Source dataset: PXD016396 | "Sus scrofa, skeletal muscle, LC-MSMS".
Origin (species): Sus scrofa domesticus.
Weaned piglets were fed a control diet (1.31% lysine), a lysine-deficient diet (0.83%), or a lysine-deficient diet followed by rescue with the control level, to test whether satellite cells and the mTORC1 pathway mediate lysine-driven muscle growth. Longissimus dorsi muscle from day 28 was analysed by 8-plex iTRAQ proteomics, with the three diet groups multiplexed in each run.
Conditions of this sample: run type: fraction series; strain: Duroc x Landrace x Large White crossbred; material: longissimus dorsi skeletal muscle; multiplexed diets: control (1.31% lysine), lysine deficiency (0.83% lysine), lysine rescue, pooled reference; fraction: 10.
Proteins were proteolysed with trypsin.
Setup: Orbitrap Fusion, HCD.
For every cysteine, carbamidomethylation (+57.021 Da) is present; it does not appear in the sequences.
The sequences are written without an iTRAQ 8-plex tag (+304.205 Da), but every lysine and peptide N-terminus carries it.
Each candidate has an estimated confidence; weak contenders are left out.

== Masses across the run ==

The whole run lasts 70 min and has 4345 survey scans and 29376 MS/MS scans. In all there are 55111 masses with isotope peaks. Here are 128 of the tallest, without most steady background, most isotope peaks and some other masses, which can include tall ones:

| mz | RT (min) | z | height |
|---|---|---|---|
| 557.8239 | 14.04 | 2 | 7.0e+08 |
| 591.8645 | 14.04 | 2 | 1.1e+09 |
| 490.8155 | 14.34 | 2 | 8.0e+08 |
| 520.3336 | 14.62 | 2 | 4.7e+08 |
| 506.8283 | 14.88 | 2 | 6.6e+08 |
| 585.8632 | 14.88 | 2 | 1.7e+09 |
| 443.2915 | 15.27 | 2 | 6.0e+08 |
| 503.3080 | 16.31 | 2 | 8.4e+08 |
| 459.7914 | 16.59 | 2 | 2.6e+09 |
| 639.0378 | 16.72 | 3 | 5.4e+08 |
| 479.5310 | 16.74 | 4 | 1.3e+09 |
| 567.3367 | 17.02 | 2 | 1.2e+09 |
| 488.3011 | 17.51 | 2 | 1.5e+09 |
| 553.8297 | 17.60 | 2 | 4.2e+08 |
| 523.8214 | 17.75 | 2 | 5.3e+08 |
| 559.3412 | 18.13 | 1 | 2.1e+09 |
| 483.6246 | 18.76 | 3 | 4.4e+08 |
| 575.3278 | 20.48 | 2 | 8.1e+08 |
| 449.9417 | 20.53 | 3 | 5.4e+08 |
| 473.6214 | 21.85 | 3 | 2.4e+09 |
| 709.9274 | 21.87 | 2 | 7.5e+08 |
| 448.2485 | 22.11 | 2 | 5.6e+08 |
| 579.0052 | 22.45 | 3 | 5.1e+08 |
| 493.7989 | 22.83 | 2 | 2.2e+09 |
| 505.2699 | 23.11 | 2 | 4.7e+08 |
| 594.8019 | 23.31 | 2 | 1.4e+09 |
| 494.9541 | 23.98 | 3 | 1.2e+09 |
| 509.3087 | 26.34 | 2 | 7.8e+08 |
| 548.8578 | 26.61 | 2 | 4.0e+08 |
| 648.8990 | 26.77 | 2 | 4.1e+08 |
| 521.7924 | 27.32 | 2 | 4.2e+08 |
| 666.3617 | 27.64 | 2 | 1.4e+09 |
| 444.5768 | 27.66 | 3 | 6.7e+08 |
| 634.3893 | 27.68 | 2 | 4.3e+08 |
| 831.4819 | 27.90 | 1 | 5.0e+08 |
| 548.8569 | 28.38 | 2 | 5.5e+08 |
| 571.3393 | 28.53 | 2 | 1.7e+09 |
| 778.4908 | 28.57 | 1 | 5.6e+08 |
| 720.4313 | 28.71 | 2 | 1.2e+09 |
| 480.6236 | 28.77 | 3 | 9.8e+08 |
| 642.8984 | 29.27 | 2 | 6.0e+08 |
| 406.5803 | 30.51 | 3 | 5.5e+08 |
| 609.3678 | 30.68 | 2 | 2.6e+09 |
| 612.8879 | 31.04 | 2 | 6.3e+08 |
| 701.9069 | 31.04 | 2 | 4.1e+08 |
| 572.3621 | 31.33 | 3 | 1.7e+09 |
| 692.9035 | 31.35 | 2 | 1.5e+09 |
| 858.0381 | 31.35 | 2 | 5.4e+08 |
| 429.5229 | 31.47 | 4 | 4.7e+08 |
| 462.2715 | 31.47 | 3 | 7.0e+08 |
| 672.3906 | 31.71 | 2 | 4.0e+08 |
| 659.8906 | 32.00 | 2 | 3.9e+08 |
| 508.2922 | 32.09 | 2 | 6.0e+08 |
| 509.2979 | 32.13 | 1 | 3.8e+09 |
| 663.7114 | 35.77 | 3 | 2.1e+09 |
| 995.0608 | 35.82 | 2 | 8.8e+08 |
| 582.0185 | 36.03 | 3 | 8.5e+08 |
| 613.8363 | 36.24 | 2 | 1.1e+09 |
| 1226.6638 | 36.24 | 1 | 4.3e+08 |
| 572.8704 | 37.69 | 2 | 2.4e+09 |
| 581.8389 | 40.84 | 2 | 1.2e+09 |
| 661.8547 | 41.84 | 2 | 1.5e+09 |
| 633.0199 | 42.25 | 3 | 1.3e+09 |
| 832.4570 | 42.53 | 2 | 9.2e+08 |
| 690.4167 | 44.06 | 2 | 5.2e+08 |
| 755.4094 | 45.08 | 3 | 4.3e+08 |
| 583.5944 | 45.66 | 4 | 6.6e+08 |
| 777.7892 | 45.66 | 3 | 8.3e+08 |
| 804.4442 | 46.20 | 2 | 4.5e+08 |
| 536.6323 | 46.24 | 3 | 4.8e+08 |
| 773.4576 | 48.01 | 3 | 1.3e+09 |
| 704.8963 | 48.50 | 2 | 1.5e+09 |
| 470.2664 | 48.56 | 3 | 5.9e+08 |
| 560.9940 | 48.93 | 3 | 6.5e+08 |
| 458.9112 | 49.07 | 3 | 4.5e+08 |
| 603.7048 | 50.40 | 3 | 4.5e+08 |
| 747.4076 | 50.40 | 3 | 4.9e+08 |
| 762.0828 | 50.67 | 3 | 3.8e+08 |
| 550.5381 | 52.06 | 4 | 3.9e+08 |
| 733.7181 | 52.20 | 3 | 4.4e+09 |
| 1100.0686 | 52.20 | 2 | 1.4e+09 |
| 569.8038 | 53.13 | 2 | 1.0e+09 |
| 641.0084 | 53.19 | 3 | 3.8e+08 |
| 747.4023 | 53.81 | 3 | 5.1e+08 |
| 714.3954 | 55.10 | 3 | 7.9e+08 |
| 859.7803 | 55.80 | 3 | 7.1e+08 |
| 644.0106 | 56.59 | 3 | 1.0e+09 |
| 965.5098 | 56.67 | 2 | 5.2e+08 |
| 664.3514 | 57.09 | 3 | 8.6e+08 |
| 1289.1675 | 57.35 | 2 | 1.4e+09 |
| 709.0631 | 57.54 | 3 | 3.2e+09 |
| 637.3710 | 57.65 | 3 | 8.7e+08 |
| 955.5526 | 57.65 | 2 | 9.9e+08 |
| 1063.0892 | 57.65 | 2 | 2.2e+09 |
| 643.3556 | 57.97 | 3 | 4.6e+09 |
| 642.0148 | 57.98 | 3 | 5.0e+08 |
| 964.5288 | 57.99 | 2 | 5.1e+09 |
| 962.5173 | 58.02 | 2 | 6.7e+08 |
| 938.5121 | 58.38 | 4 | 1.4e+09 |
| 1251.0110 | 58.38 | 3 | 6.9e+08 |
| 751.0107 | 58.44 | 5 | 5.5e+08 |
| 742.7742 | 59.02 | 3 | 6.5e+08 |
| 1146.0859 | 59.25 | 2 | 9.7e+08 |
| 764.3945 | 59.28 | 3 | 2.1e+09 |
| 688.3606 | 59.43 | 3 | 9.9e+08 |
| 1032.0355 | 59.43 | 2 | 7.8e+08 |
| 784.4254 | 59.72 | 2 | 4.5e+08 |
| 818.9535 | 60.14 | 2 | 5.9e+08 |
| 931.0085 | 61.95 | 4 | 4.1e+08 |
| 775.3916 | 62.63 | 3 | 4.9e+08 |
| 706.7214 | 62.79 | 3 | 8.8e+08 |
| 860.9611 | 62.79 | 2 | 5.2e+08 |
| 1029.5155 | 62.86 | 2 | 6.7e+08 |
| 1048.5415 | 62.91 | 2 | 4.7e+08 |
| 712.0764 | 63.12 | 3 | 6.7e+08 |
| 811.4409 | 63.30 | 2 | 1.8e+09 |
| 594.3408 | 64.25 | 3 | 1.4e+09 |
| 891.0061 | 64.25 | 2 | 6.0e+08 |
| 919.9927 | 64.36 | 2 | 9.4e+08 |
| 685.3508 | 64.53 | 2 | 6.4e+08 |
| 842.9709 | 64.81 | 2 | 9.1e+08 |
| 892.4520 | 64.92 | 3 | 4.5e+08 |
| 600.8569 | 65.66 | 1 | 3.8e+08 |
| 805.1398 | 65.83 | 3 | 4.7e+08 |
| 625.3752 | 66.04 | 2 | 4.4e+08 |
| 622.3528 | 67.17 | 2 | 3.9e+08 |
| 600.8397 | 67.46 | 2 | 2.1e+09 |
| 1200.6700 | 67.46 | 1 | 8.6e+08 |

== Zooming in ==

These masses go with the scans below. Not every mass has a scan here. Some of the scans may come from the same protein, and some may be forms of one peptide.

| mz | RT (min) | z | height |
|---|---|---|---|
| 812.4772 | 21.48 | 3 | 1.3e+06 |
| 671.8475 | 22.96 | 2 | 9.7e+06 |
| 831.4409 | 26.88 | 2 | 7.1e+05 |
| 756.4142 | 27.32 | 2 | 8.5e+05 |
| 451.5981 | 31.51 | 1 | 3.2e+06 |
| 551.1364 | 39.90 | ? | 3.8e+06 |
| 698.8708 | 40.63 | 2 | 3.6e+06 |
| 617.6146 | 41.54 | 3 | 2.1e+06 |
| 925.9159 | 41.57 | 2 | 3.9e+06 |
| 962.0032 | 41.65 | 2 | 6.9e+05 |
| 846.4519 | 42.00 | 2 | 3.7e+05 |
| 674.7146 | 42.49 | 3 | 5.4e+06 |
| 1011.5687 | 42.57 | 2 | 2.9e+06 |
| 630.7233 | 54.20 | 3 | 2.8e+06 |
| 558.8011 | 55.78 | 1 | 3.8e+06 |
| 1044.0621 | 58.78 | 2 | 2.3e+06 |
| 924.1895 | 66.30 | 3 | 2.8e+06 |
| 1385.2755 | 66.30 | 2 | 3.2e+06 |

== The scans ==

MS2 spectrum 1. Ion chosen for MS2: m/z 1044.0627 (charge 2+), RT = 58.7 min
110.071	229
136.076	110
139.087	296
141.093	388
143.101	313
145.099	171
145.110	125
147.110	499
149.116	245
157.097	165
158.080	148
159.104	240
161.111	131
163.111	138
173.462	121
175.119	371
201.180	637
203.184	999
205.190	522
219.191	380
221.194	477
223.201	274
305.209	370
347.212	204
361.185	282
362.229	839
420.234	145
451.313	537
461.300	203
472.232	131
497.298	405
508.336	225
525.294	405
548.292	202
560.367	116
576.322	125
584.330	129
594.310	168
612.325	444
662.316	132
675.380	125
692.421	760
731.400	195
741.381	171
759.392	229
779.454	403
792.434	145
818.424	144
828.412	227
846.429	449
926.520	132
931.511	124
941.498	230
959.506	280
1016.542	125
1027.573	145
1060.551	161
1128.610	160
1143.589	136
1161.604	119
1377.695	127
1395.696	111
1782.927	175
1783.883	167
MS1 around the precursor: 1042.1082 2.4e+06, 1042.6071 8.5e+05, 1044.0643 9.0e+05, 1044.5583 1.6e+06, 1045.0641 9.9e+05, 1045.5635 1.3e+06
Fragment matches:
451.313 y1
508.336 y2
692.421 y4
779.454 y5
926.520 y6
1027.573 y7
1128.610 y8
362.229 b1
525.294 b2
612.325 b3
759.392 b4
846.429 b5
959.506 b6
1060.551 b7
1161.604 b8
1395.696 b10
594.310 b3-H2O
741.381 b4-H2O
828.412 b5-H2O
941.498 b6-H2O
1143.589 b8-H2O
1377.695 b10-H2O
497.298 a2
584.330 a3
731.400 a4
818.424 a5
931.511 a6
136.076 Y immonium
305.209 tag ion
Peptide call: GYSFSLTTFSPSGK (0.99)

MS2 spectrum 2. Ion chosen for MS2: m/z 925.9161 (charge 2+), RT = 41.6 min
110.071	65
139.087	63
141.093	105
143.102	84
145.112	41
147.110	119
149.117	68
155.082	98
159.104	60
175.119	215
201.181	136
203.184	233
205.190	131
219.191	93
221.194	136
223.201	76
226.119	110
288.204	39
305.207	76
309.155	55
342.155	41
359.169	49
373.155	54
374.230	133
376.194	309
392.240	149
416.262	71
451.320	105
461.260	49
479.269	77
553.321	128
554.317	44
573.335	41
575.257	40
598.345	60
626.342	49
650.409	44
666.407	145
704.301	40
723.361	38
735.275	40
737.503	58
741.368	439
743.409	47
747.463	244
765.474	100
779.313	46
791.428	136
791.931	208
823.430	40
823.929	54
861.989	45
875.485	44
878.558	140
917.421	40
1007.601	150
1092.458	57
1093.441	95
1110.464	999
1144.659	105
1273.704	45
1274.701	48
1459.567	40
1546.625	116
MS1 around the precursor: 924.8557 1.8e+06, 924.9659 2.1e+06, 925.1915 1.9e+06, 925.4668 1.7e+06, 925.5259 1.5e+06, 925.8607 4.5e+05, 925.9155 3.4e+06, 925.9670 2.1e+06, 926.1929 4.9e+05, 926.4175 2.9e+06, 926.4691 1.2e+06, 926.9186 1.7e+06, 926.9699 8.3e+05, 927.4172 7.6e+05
Fragment matches:
175.119 y1
376.194 y3
779.313 y6
1110.464 y9
1459.567 y12
392.240 b1
479.269 b2
626.342 b3
741.368 b4
359.169 y3-NH3
1092.458 y9-H2O
1093.441 y9-NH3
461.260 b2-H2O
723.361 b4-H2O
598.345 a3
917.421 parent-NH3²⁺
735.275 internal PSFCQD
Peptide call: SSFDPSFCQDNSR (0.99)

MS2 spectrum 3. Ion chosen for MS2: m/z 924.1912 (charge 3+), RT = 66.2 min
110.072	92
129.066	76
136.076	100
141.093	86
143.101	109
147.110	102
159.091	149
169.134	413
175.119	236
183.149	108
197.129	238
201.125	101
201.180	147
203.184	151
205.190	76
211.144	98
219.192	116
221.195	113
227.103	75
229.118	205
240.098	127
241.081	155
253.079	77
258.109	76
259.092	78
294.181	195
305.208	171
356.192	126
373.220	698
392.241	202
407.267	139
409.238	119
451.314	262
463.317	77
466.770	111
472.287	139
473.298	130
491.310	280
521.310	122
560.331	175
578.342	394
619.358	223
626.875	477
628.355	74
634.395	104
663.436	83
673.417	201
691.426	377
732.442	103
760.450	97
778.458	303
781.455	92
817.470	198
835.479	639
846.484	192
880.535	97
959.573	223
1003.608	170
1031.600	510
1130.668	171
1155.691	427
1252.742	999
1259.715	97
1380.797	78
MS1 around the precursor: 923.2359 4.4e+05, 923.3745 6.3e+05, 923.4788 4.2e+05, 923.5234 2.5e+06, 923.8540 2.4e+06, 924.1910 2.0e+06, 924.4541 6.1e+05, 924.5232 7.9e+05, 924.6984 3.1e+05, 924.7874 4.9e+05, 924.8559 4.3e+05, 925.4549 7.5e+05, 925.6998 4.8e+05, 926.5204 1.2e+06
Fragment matches:
175.119 y1
373.220 y3
472.287 y4
619.358 y5
732.442 y6
846.484 y7
959.573 y8
1155.691 y10
1252.742 y11
626.875 y11²⁺
1380.797 y12
392.241 b1
491.310 b2
578.342 b3
691.426 b4
778.458 b5
835.479 b6
1031.600 b8
1130.668 b9
1259.715 b10
356.192 y3-NH3
521.310 y9-NH3²⁺
473.298 b2-H2O
560.331 b3-H2O
673.417 b4-H2O
760.450 b5-H2O
817.470 b6-H2O
463.317 a2
663.436 a4
1003.608 a8
169.134 internal PV-CO
197.129 internal PV
201.125 internal SI
229.118 internal VE
240.098 internal EQ-H2O
241.081 internal EE-H2O
258.109 internal EQ
259.092 internal EE
294.181 internal PPV
407.267 internal PPVL
634.395 internal PPVLNI
Peptide call: SVSISGPVVEEQPPVLNIFVPTR picked at isotope +2 (0.99)

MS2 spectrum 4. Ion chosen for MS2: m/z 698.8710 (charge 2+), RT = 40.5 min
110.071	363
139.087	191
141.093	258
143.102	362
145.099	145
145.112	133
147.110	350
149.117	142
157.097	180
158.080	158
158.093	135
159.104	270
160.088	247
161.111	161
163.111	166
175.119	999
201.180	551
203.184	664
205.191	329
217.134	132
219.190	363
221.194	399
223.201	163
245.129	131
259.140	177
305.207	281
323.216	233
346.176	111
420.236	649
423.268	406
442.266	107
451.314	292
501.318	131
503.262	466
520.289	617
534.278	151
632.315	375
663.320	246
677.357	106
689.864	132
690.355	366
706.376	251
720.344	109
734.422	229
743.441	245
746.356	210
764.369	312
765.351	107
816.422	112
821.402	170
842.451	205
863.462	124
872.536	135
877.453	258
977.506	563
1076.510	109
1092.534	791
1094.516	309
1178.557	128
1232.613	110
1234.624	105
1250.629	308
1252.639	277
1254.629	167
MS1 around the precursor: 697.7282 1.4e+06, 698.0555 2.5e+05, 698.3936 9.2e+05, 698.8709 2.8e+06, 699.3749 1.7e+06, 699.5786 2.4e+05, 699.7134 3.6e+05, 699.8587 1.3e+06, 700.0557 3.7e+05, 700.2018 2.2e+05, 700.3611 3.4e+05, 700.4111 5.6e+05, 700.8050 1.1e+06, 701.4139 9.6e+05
Fragment matches:
175.119 y1
520.289 y4
734.422 y6
863.462 y7
977.506 y8
420.236 b1
534.278 b2
663.320 b3
764.369 b4
877.453 b5
158.093 y1-NH3
259.140 y2-NH3
503.262 y4-NH3
746.356 b4-H2O
689.864 parent-H2O²⁺
690.355 parent-NH3²⁺
346.176 internal PFT
Peptide call: DNETIPFTR (0.99)

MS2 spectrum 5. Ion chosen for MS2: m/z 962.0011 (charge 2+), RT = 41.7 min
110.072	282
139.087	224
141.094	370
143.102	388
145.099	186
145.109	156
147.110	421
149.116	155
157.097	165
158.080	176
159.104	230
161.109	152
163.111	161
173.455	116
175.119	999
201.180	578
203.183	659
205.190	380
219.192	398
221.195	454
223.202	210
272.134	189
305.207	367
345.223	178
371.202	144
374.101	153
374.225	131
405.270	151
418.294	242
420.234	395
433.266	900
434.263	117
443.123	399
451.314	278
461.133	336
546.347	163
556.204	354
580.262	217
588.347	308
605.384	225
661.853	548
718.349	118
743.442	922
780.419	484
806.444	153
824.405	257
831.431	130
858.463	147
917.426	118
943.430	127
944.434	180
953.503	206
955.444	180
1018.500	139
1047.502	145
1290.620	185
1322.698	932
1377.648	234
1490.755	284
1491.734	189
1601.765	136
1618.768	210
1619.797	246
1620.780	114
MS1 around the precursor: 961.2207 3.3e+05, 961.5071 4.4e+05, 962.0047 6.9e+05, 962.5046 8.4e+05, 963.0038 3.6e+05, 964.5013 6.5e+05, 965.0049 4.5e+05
Fragment matches:
175.119 y1
718.349 y6
831.431 y7
1047.502 y9
1290.620 y12
1377.648 y13
1490.755 y14
433.266 b1
546.347 b2
272.134 y2-H2O
943.430 y8-NH3
405.270 a1
605.384 a3
953.503 parent-NH3²⁺
Peptide call: QLSSGVSEIQQTADR (0.99)

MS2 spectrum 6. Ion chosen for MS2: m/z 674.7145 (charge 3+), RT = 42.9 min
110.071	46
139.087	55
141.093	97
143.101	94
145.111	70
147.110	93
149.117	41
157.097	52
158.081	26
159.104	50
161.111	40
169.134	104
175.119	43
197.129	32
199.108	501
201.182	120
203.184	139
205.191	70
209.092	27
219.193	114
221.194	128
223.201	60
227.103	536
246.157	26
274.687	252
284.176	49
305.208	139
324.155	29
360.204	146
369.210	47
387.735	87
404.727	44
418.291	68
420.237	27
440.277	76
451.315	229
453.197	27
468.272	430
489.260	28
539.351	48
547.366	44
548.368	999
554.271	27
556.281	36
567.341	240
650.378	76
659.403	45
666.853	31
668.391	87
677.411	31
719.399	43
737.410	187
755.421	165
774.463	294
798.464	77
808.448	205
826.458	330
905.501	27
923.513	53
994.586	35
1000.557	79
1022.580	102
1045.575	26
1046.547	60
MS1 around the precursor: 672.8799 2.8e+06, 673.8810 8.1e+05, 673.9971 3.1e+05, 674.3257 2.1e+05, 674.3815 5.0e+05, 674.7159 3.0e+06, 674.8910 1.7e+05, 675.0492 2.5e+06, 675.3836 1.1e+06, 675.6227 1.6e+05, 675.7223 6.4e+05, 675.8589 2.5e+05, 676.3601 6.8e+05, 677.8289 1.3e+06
Fragment matches:
451.315 y1
548.368 y2
274.687 y2²⁺
677.411 y3
774.463 y4
387.735 y4²⁺
1000.557 y6
468.272 b1
567.341 b2
668.391 b3
755.421 b4
826.458 b5
923.513 b6
1022.580 b7
659.403 y3-H2O
719.399 y11-H2O²⁺
650.378 b3-H2O
737.410 b4-H2O
808.448 b5-H2O
905.501 b6-H2O
440.277 a1
539.351 a2
798.464 a5
994.586 a7
169.134 internal PV-CO
197.129 internal PV
199.108 internal PE-CO
209.092 internal PE-H2O
227.103 internal PE
324.155 internal PEP
453.197 internal PEPE
Peptide call: YVTSAPVPEPEPK (0.99)

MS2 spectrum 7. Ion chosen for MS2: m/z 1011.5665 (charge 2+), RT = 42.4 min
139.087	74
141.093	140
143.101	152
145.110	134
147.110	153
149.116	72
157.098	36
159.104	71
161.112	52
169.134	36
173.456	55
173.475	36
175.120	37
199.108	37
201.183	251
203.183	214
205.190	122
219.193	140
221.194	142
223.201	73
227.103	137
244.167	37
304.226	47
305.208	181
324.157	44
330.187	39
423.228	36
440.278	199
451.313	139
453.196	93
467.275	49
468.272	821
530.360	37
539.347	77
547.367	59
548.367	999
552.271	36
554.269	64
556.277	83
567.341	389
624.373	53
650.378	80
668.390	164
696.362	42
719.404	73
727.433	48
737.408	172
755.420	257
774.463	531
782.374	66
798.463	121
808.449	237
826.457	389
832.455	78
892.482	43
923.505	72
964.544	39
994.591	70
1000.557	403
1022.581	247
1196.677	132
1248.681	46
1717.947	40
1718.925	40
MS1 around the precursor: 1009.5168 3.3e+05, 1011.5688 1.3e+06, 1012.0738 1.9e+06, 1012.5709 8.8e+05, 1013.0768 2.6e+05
Same neutral mass as scan 6, at another charge and at about the same time. The peaks in common include that scan's b4, b5, b6, b7, y1, y2, y4 and y6.
Fragment matches:
451.313 y1
548.367 y2
774.463 y4
1000.557 y6
1196.677 y8
468.272 b1
567.341 b2
668.390 b3
755.420 b4
826.457 b5
923.505 b6
1022.581 b7
1248.681 b9
530.360 y2-H2O
650.378 b3-H2O
737.408 b4-H2O
808.449 b5-H2O
440.278 a1
539.347 a2
798.463 a5
199.108 internal PE-CO
227.103 internal PE
324.157 internal PEP
453.196 internal PEPE
Peptide call: YVTSAPVPEPEPK (0.99)

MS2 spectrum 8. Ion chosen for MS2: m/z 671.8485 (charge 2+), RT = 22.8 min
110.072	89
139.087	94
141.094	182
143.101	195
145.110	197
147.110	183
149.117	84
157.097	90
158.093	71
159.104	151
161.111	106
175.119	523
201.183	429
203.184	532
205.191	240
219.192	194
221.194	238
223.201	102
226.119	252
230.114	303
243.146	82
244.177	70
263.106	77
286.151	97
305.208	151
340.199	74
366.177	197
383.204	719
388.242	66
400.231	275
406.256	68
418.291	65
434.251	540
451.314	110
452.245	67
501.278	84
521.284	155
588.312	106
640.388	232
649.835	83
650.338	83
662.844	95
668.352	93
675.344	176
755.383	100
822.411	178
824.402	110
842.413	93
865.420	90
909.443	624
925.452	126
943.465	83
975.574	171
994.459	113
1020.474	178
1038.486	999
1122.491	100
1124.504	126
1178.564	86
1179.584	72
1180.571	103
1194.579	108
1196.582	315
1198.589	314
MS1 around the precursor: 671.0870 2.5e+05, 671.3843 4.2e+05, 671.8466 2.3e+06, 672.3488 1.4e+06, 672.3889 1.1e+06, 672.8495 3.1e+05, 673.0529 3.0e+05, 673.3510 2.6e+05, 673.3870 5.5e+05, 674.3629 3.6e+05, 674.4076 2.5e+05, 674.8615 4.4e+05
Fragment matches:
175.119 y1
400.231 y3
501.278 y4
588.312 y5
675.344 y6
822.411 y7
909.443 y8
434.251 b1
521.284 b2
668.352 b3
755.383 b4
842.413 b5
943.465 b6
158.093 y1-NH3
286.151 y2-NH3
383.204 y3-NH3
650.338 b3-H2O
824.402 b5-H2O
925.452 b6-H2O
406.256 a1
662.844 parent-H2O²⁺
Peptide call: ESFSSTPQR (0.99)

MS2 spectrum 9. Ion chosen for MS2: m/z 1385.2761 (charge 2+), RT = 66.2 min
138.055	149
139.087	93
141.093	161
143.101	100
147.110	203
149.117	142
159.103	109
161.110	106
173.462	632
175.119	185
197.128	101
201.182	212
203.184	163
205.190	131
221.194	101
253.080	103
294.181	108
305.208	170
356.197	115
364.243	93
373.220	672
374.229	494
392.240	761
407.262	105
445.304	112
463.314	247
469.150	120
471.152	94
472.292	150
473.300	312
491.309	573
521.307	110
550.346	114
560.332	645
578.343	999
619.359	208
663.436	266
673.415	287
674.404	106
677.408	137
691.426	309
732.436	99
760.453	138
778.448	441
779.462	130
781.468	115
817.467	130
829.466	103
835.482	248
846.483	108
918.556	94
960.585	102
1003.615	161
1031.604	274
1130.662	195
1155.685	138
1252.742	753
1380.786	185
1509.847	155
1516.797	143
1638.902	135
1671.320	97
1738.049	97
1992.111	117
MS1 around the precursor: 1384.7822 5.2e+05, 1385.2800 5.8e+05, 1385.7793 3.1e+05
Fragment matches:
175.119 y1
373.220 y3
472.292 y4
619.359 y5
732.436 y6
846.483 y7
1155.685 y10
1252.742 y11
1380.786 y12
1509.847 y13
1638.902 y14
392.240 b1
491.309 b2
578.343 b3
691.426 b4
778.448 b5
835.482 b6
1031.604 b8
1130.662 b9
1516.797 b12
356.197 y3-NH3
829.466 y7-NH3
473.300 b2-H2O
560.332 b3-H2O
673.415 b4-H2O
760.453 b5-H2O
817.467 b6-H2O
364.243 a1
463.314 a2
550.346 a3
663.436 a4
197.128 internal PV
294.181 internal PPV
407.262 internal PPVL
521.307 internal PPVLN
Peptide call: SVSISGPVVEEQPPVLNIFVPTR picked at isotope +1 (0.99)

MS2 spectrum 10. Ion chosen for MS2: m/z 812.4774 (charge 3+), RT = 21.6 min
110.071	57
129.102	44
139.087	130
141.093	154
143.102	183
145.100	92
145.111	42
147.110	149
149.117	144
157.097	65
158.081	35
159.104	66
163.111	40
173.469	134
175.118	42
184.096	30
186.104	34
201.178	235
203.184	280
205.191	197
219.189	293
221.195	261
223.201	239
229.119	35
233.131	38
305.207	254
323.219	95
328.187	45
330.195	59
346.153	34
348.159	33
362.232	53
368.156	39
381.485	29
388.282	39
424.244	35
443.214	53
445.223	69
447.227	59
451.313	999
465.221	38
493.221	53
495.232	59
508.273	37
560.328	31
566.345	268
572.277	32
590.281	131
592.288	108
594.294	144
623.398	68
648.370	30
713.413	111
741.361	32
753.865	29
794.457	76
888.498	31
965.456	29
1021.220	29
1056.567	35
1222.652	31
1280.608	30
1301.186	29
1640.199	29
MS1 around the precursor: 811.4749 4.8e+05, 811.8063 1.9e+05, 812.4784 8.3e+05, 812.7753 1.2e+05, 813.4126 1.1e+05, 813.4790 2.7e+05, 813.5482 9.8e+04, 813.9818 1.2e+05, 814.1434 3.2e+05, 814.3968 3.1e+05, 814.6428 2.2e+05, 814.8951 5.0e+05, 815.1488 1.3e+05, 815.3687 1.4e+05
Fragment matches: -
Peptide call: not identified

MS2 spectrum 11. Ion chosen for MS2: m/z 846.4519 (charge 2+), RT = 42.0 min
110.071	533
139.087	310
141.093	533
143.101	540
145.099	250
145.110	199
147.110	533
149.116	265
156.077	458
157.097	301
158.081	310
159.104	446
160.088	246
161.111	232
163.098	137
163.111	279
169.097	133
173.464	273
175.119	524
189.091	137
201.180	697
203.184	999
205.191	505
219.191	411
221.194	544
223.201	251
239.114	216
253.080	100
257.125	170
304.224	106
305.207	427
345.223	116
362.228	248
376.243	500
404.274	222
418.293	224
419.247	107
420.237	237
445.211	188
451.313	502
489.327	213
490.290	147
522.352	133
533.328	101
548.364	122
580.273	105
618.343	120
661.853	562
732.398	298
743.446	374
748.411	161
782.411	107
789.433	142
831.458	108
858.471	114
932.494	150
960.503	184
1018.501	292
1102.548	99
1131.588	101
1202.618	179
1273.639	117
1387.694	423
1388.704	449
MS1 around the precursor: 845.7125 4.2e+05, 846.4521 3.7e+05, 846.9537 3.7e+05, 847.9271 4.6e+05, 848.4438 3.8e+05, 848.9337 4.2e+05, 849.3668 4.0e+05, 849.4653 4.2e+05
Fragment matches:
175.119 y1
732.398 y6
932.494 y8
1131.588 y11
1202.618 y12
362.228 b1
490.290 b2
618.343 b4
831.458 b7
960.503 b8
1387.694 b12-NH3
533.328 a3
1388.704 b12-NH3 isotope
Peptide call: GQAGAAAEPAEFIR (0.90)

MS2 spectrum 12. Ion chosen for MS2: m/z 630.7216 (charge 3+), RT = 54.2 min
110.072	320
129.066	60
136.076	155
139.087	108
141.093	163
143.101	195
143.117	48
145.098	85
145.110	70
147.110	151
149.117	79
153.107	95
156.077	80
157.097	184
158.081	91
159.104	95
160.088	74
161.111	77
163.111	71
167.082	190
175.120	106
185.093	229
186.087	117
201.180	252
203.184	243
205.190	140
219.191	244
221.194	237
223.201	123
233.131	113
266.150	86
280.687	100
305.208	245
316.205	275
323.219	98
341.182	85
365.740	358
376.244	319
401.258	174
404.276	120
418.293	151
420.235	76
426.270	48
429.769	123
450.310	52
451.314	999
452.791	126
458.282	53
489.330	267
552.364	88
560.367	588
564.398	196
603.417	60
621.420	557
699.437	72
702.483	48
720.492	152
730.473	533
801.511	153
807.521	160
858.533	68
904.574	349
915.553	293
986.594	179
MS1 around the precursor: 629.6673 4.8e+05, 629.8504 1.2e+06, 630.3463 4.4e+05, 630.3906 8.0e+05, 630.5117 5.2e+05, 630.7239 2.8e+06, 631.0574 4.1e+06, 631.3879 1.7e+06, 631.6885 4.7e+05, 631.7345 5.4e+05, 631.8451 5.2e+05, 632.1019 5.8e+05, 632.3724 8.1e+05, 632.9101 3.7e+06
Fragment matches:
451.314 y1
564.398 y2
621.420 y3
720.492 y4
807.521 y5
904.574 y6
452.791 y6²⁺
376.244 b1
489.330 b2
560.367 b3
730.473 b5
801.511 b6
858.533 b7
915.553 b8
986.594 b9
702.483 y4-H2O
129.066 internal AG
157.097 internal VG
167.082 internal PS-H2O
185.093 internal PS
186.087 internal AGG
341.182 internal PSVG
Peptide call: ALAAVAGGAPSVGIK (0.99)

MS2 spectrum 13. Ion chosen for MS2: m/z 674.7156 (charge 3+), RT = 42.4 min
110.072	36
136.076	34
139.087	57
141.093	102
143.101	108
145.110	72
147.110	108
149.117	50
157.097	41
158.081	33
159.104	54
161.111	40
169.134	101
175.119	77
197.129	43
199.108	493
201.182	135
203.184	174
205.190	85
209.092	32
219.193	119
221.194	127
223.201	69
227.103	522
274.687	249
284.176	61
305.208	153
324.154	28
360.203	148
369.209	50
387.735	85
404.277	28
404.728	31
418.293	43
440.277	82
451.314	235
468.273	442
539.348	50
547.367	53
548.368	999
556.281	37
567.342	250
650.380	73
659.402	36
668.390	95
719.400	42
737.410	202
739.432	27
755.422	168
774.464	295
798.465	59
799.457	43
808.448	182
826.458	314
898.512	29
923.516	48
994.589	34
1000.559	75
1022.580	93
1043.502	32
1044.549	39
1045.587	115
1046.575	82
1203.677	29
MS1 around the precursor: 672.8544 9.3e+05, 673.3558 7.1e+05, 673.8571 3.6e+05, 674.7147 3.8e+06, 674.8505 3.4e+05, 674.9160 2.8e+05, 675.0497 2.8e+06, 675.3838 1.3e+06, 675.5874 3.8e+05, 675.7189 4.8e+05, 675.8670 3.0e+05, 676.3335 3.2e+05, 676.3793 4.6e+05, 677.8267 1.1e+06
Same precursor as scan 6 and at about the same time. Shared peaks include that scan's b6, b7, y1, y2, y2²⁺, y4, y4²⁺ and y6.
Fragment matches:
451.314 y1
548.368 y2
274.687 y2²⁺
774.464 y4
387.735 y4²⁺
1000.559 y6
468.273 b1
567.342 b2
668.390 b3
755.422 b4
826.458 b5
923.516 b6
1022.580 b7
659.402 y3-H2O
719.400 y11-H2O²⁺
650.380 b3-H2O
737.410 b4-H2O
808.448 b5-H2O
440.277 a1
539.348 a2
798.465 a5
994.589 a7
169.134 internal PV-CO
197.129 internal PV
199.108 internal PE-CO
209.092 internal PE-H2O
227.103 internal PE
324.154 internal PEP
136.076 Y immonium
Peptide call: YVTSAPVPEPEPK (0.99)

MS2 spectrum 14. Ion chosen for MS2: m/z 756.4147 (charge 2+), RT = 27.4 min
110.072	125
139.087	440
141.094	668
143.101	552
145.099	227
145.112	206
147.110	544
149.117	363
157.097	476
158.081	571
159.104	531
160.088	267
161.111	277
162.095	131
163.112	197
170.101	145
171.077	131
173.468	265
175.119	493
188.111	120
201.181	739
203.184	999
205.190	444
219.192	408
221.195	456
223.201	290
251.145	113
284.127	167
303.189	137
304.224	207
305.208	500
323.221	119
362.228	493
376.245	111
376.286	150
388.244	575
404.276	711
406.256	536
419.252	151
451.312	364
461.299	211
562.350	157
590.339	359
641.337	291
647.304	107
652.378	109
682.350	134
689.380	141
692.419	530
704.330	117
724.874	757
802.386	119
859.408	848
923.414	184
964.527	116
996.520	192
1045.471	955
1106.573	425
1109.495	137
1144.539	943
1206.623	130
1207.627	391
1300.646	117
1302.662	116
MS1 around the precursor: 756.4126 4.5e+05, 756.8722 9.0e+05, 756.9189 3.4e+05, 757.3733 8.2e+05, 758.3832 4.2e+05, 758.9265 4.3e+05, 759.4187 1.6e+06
Fragment matches:
451.312 y1
692.419 y4
1106.573 y8
406.256 b1
689.380 b4
802.386 b5-H2O
305.208 tag ion
Peptide call: TPGEMPSGK (0.65); or another sequence or form (0.35)

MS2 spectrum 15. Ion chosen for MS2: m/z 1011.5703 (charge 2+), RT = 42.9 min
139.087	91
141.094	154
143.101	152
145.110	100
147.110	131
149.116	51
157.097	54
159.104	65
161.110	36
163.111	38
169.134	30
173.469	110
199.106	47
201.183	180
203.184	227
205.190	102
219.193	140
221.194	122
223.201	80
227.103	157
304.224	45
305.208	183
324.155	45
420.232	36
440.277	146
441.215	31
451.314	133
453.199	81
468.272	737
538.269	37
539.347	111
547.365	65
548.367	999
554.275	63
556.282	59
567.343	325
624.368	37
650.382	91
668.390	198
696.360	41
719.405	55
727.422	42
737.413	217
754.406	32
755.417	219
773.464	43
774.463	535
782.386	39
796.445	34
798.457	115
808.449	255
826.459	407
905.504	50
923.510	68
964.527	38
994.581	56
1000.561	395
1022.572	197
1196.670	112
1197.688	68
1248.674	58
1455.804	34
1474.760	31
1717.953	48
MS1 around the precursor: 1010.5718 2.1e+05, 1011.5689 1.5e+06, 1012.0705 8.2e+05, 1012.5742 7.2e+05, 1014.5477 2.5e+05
Same neutral mass as scan 13, at another charge and at about the same time. Shared peaks include scan 13's b4, b5, b6, b7, y1, y2, y4 and y6.
Fragment matches:
451.314 y1
548.367 y2
774.463 y4
1000.561 y6
1196.670 y8
1455.804 y11
468.272 b1
567.343 b2
668.390 b3
755.417 b4
826.459 b5
923.510 b6
1022.572 b7
1248.674 b9
1474.760 b11
719.405 y11-H2O²⁺
650.382 b3-H2O
737.413 b4-H2O
808.449 b5-H2O
905.504 b6-H2O
440.277 a1
539.347 a2
727.422 a4
798.457 a5
994.581 a7
199.106 internal PE-CO
227.103 internal PE
324.155 internal PEP
453.199 internal PEPE
Peptide call: YVTSAPVPEPEPK (0.99)

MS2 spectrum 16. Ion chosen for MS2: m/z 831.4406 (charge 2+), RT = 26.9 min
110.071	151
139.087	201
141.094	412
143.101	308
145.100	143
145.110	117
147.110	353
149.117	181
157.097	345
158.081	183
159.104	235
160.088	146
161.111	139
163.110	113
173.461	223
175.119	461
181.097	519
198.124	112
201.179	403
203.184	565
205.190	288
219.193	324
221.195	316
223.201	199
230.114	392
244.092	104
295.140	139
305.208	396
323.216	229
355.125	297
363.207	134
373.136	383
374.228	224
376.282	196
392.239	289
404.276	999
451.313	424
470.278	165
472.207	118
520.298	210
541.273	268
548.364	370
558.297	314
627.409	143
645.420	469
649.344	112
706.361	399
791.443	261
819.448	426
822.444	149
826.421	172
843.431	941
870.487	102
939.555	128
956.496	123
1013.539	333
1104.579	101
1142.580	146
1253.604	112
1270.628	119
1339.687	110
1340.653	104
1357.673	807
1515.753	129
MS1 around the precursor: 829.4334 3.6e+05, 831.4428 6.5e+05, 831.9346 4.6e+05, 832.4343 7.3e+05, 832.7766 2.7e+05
Fragment matches:
175.119 y1
558.297 y5
843.431 y8
1013.539 y10
1142.580 y11
1270.628 y12
392.239 b1
520.298 b2
649.344 b3
706.361 b4
819.448 b5
1104.579 b8
541.273 y5-NH3
826.421 y8-NH3
1253.604 y12-NH3
822.444 parent-H2O²⁺
Peptide call: SQEGLPSTPASQR (0.99)

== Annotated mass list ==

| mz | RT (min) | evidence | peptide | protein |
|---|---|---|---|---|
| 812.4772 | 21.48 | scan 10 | unlabelled | - |
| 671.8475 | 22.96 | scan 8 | ESFSSTPQR | Ig mu chain C region (A0A8D0WBN2) |
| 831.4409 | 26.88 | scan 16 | SQEGLPSTPASQR | ALPK3 |
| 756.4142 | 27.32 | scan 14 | TPGEMPSGK (uncertain) | ALPK3, if the peptide is right |
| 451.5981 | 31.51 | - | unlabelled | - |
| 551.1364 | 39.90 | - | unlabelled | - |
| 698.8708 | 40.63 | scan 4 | DNETIPFTR | MYPN |
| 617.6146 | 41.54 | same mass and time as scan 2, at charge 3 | SSFDPSFCQDNSR | MYPN |
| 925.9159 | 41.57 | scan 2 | SSFDPSFCQDNSR | MYPN |
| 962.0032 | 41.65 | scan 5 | QLSSGVSEIQQTADR | HSPB1 |
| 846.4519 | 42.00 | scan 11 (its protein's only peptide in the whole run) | GQAGAAAEPAEFIR | TTC9 (rests on one peptide) |
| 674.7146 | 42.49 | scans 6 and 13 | YVTSAPVPEPEPK | Ig mu chain C region (A0A8D0WBN2) |
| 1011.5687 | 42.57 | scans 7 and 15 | YVTSAPVPEPEPK | Ig mu chain C region (A0A8D0WBN2) |
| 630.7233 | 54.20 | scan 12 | ALAAVAGGAPSVGIK | PSMA2 |
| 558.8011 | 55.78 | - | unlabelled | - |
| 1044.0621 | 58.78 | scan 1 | GYSFSLTTFSPSGK | PSMA2 |
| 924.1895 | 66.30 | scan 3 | SVSISGPVVEEQPPVLNIFVPTR picked at isotope +2 | Ig mu chain C region (A0A8D0WBN2) |
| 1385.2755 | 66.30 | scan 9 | SVSISGPVVEEQPPVLNIFVPTR picked at isotope +1 | Ig mu chain C region (A0A8D0WBN2) |

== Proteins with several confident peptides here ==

- Scans 1 and 12: 2 peptides of Proteasome subunit alpha type (PSMA2, A0A8D0RKI8). These scans cover residues 5-18 and 25-39 of its 234 residues.
- Scans 2 and 4: 2 peptides of Myopalladin (MYPN, A0A8D0W447). These scans cover residues 111-123 and 1208-1216 of its 1320 residues.
- Scans 3, 6, 7, 8, 9, 13 and 15: 3 peptides of Ig mu chain C region (A0A8D0WBN2). These scans cover residues 285-316 and 563-575 of its 662 residues.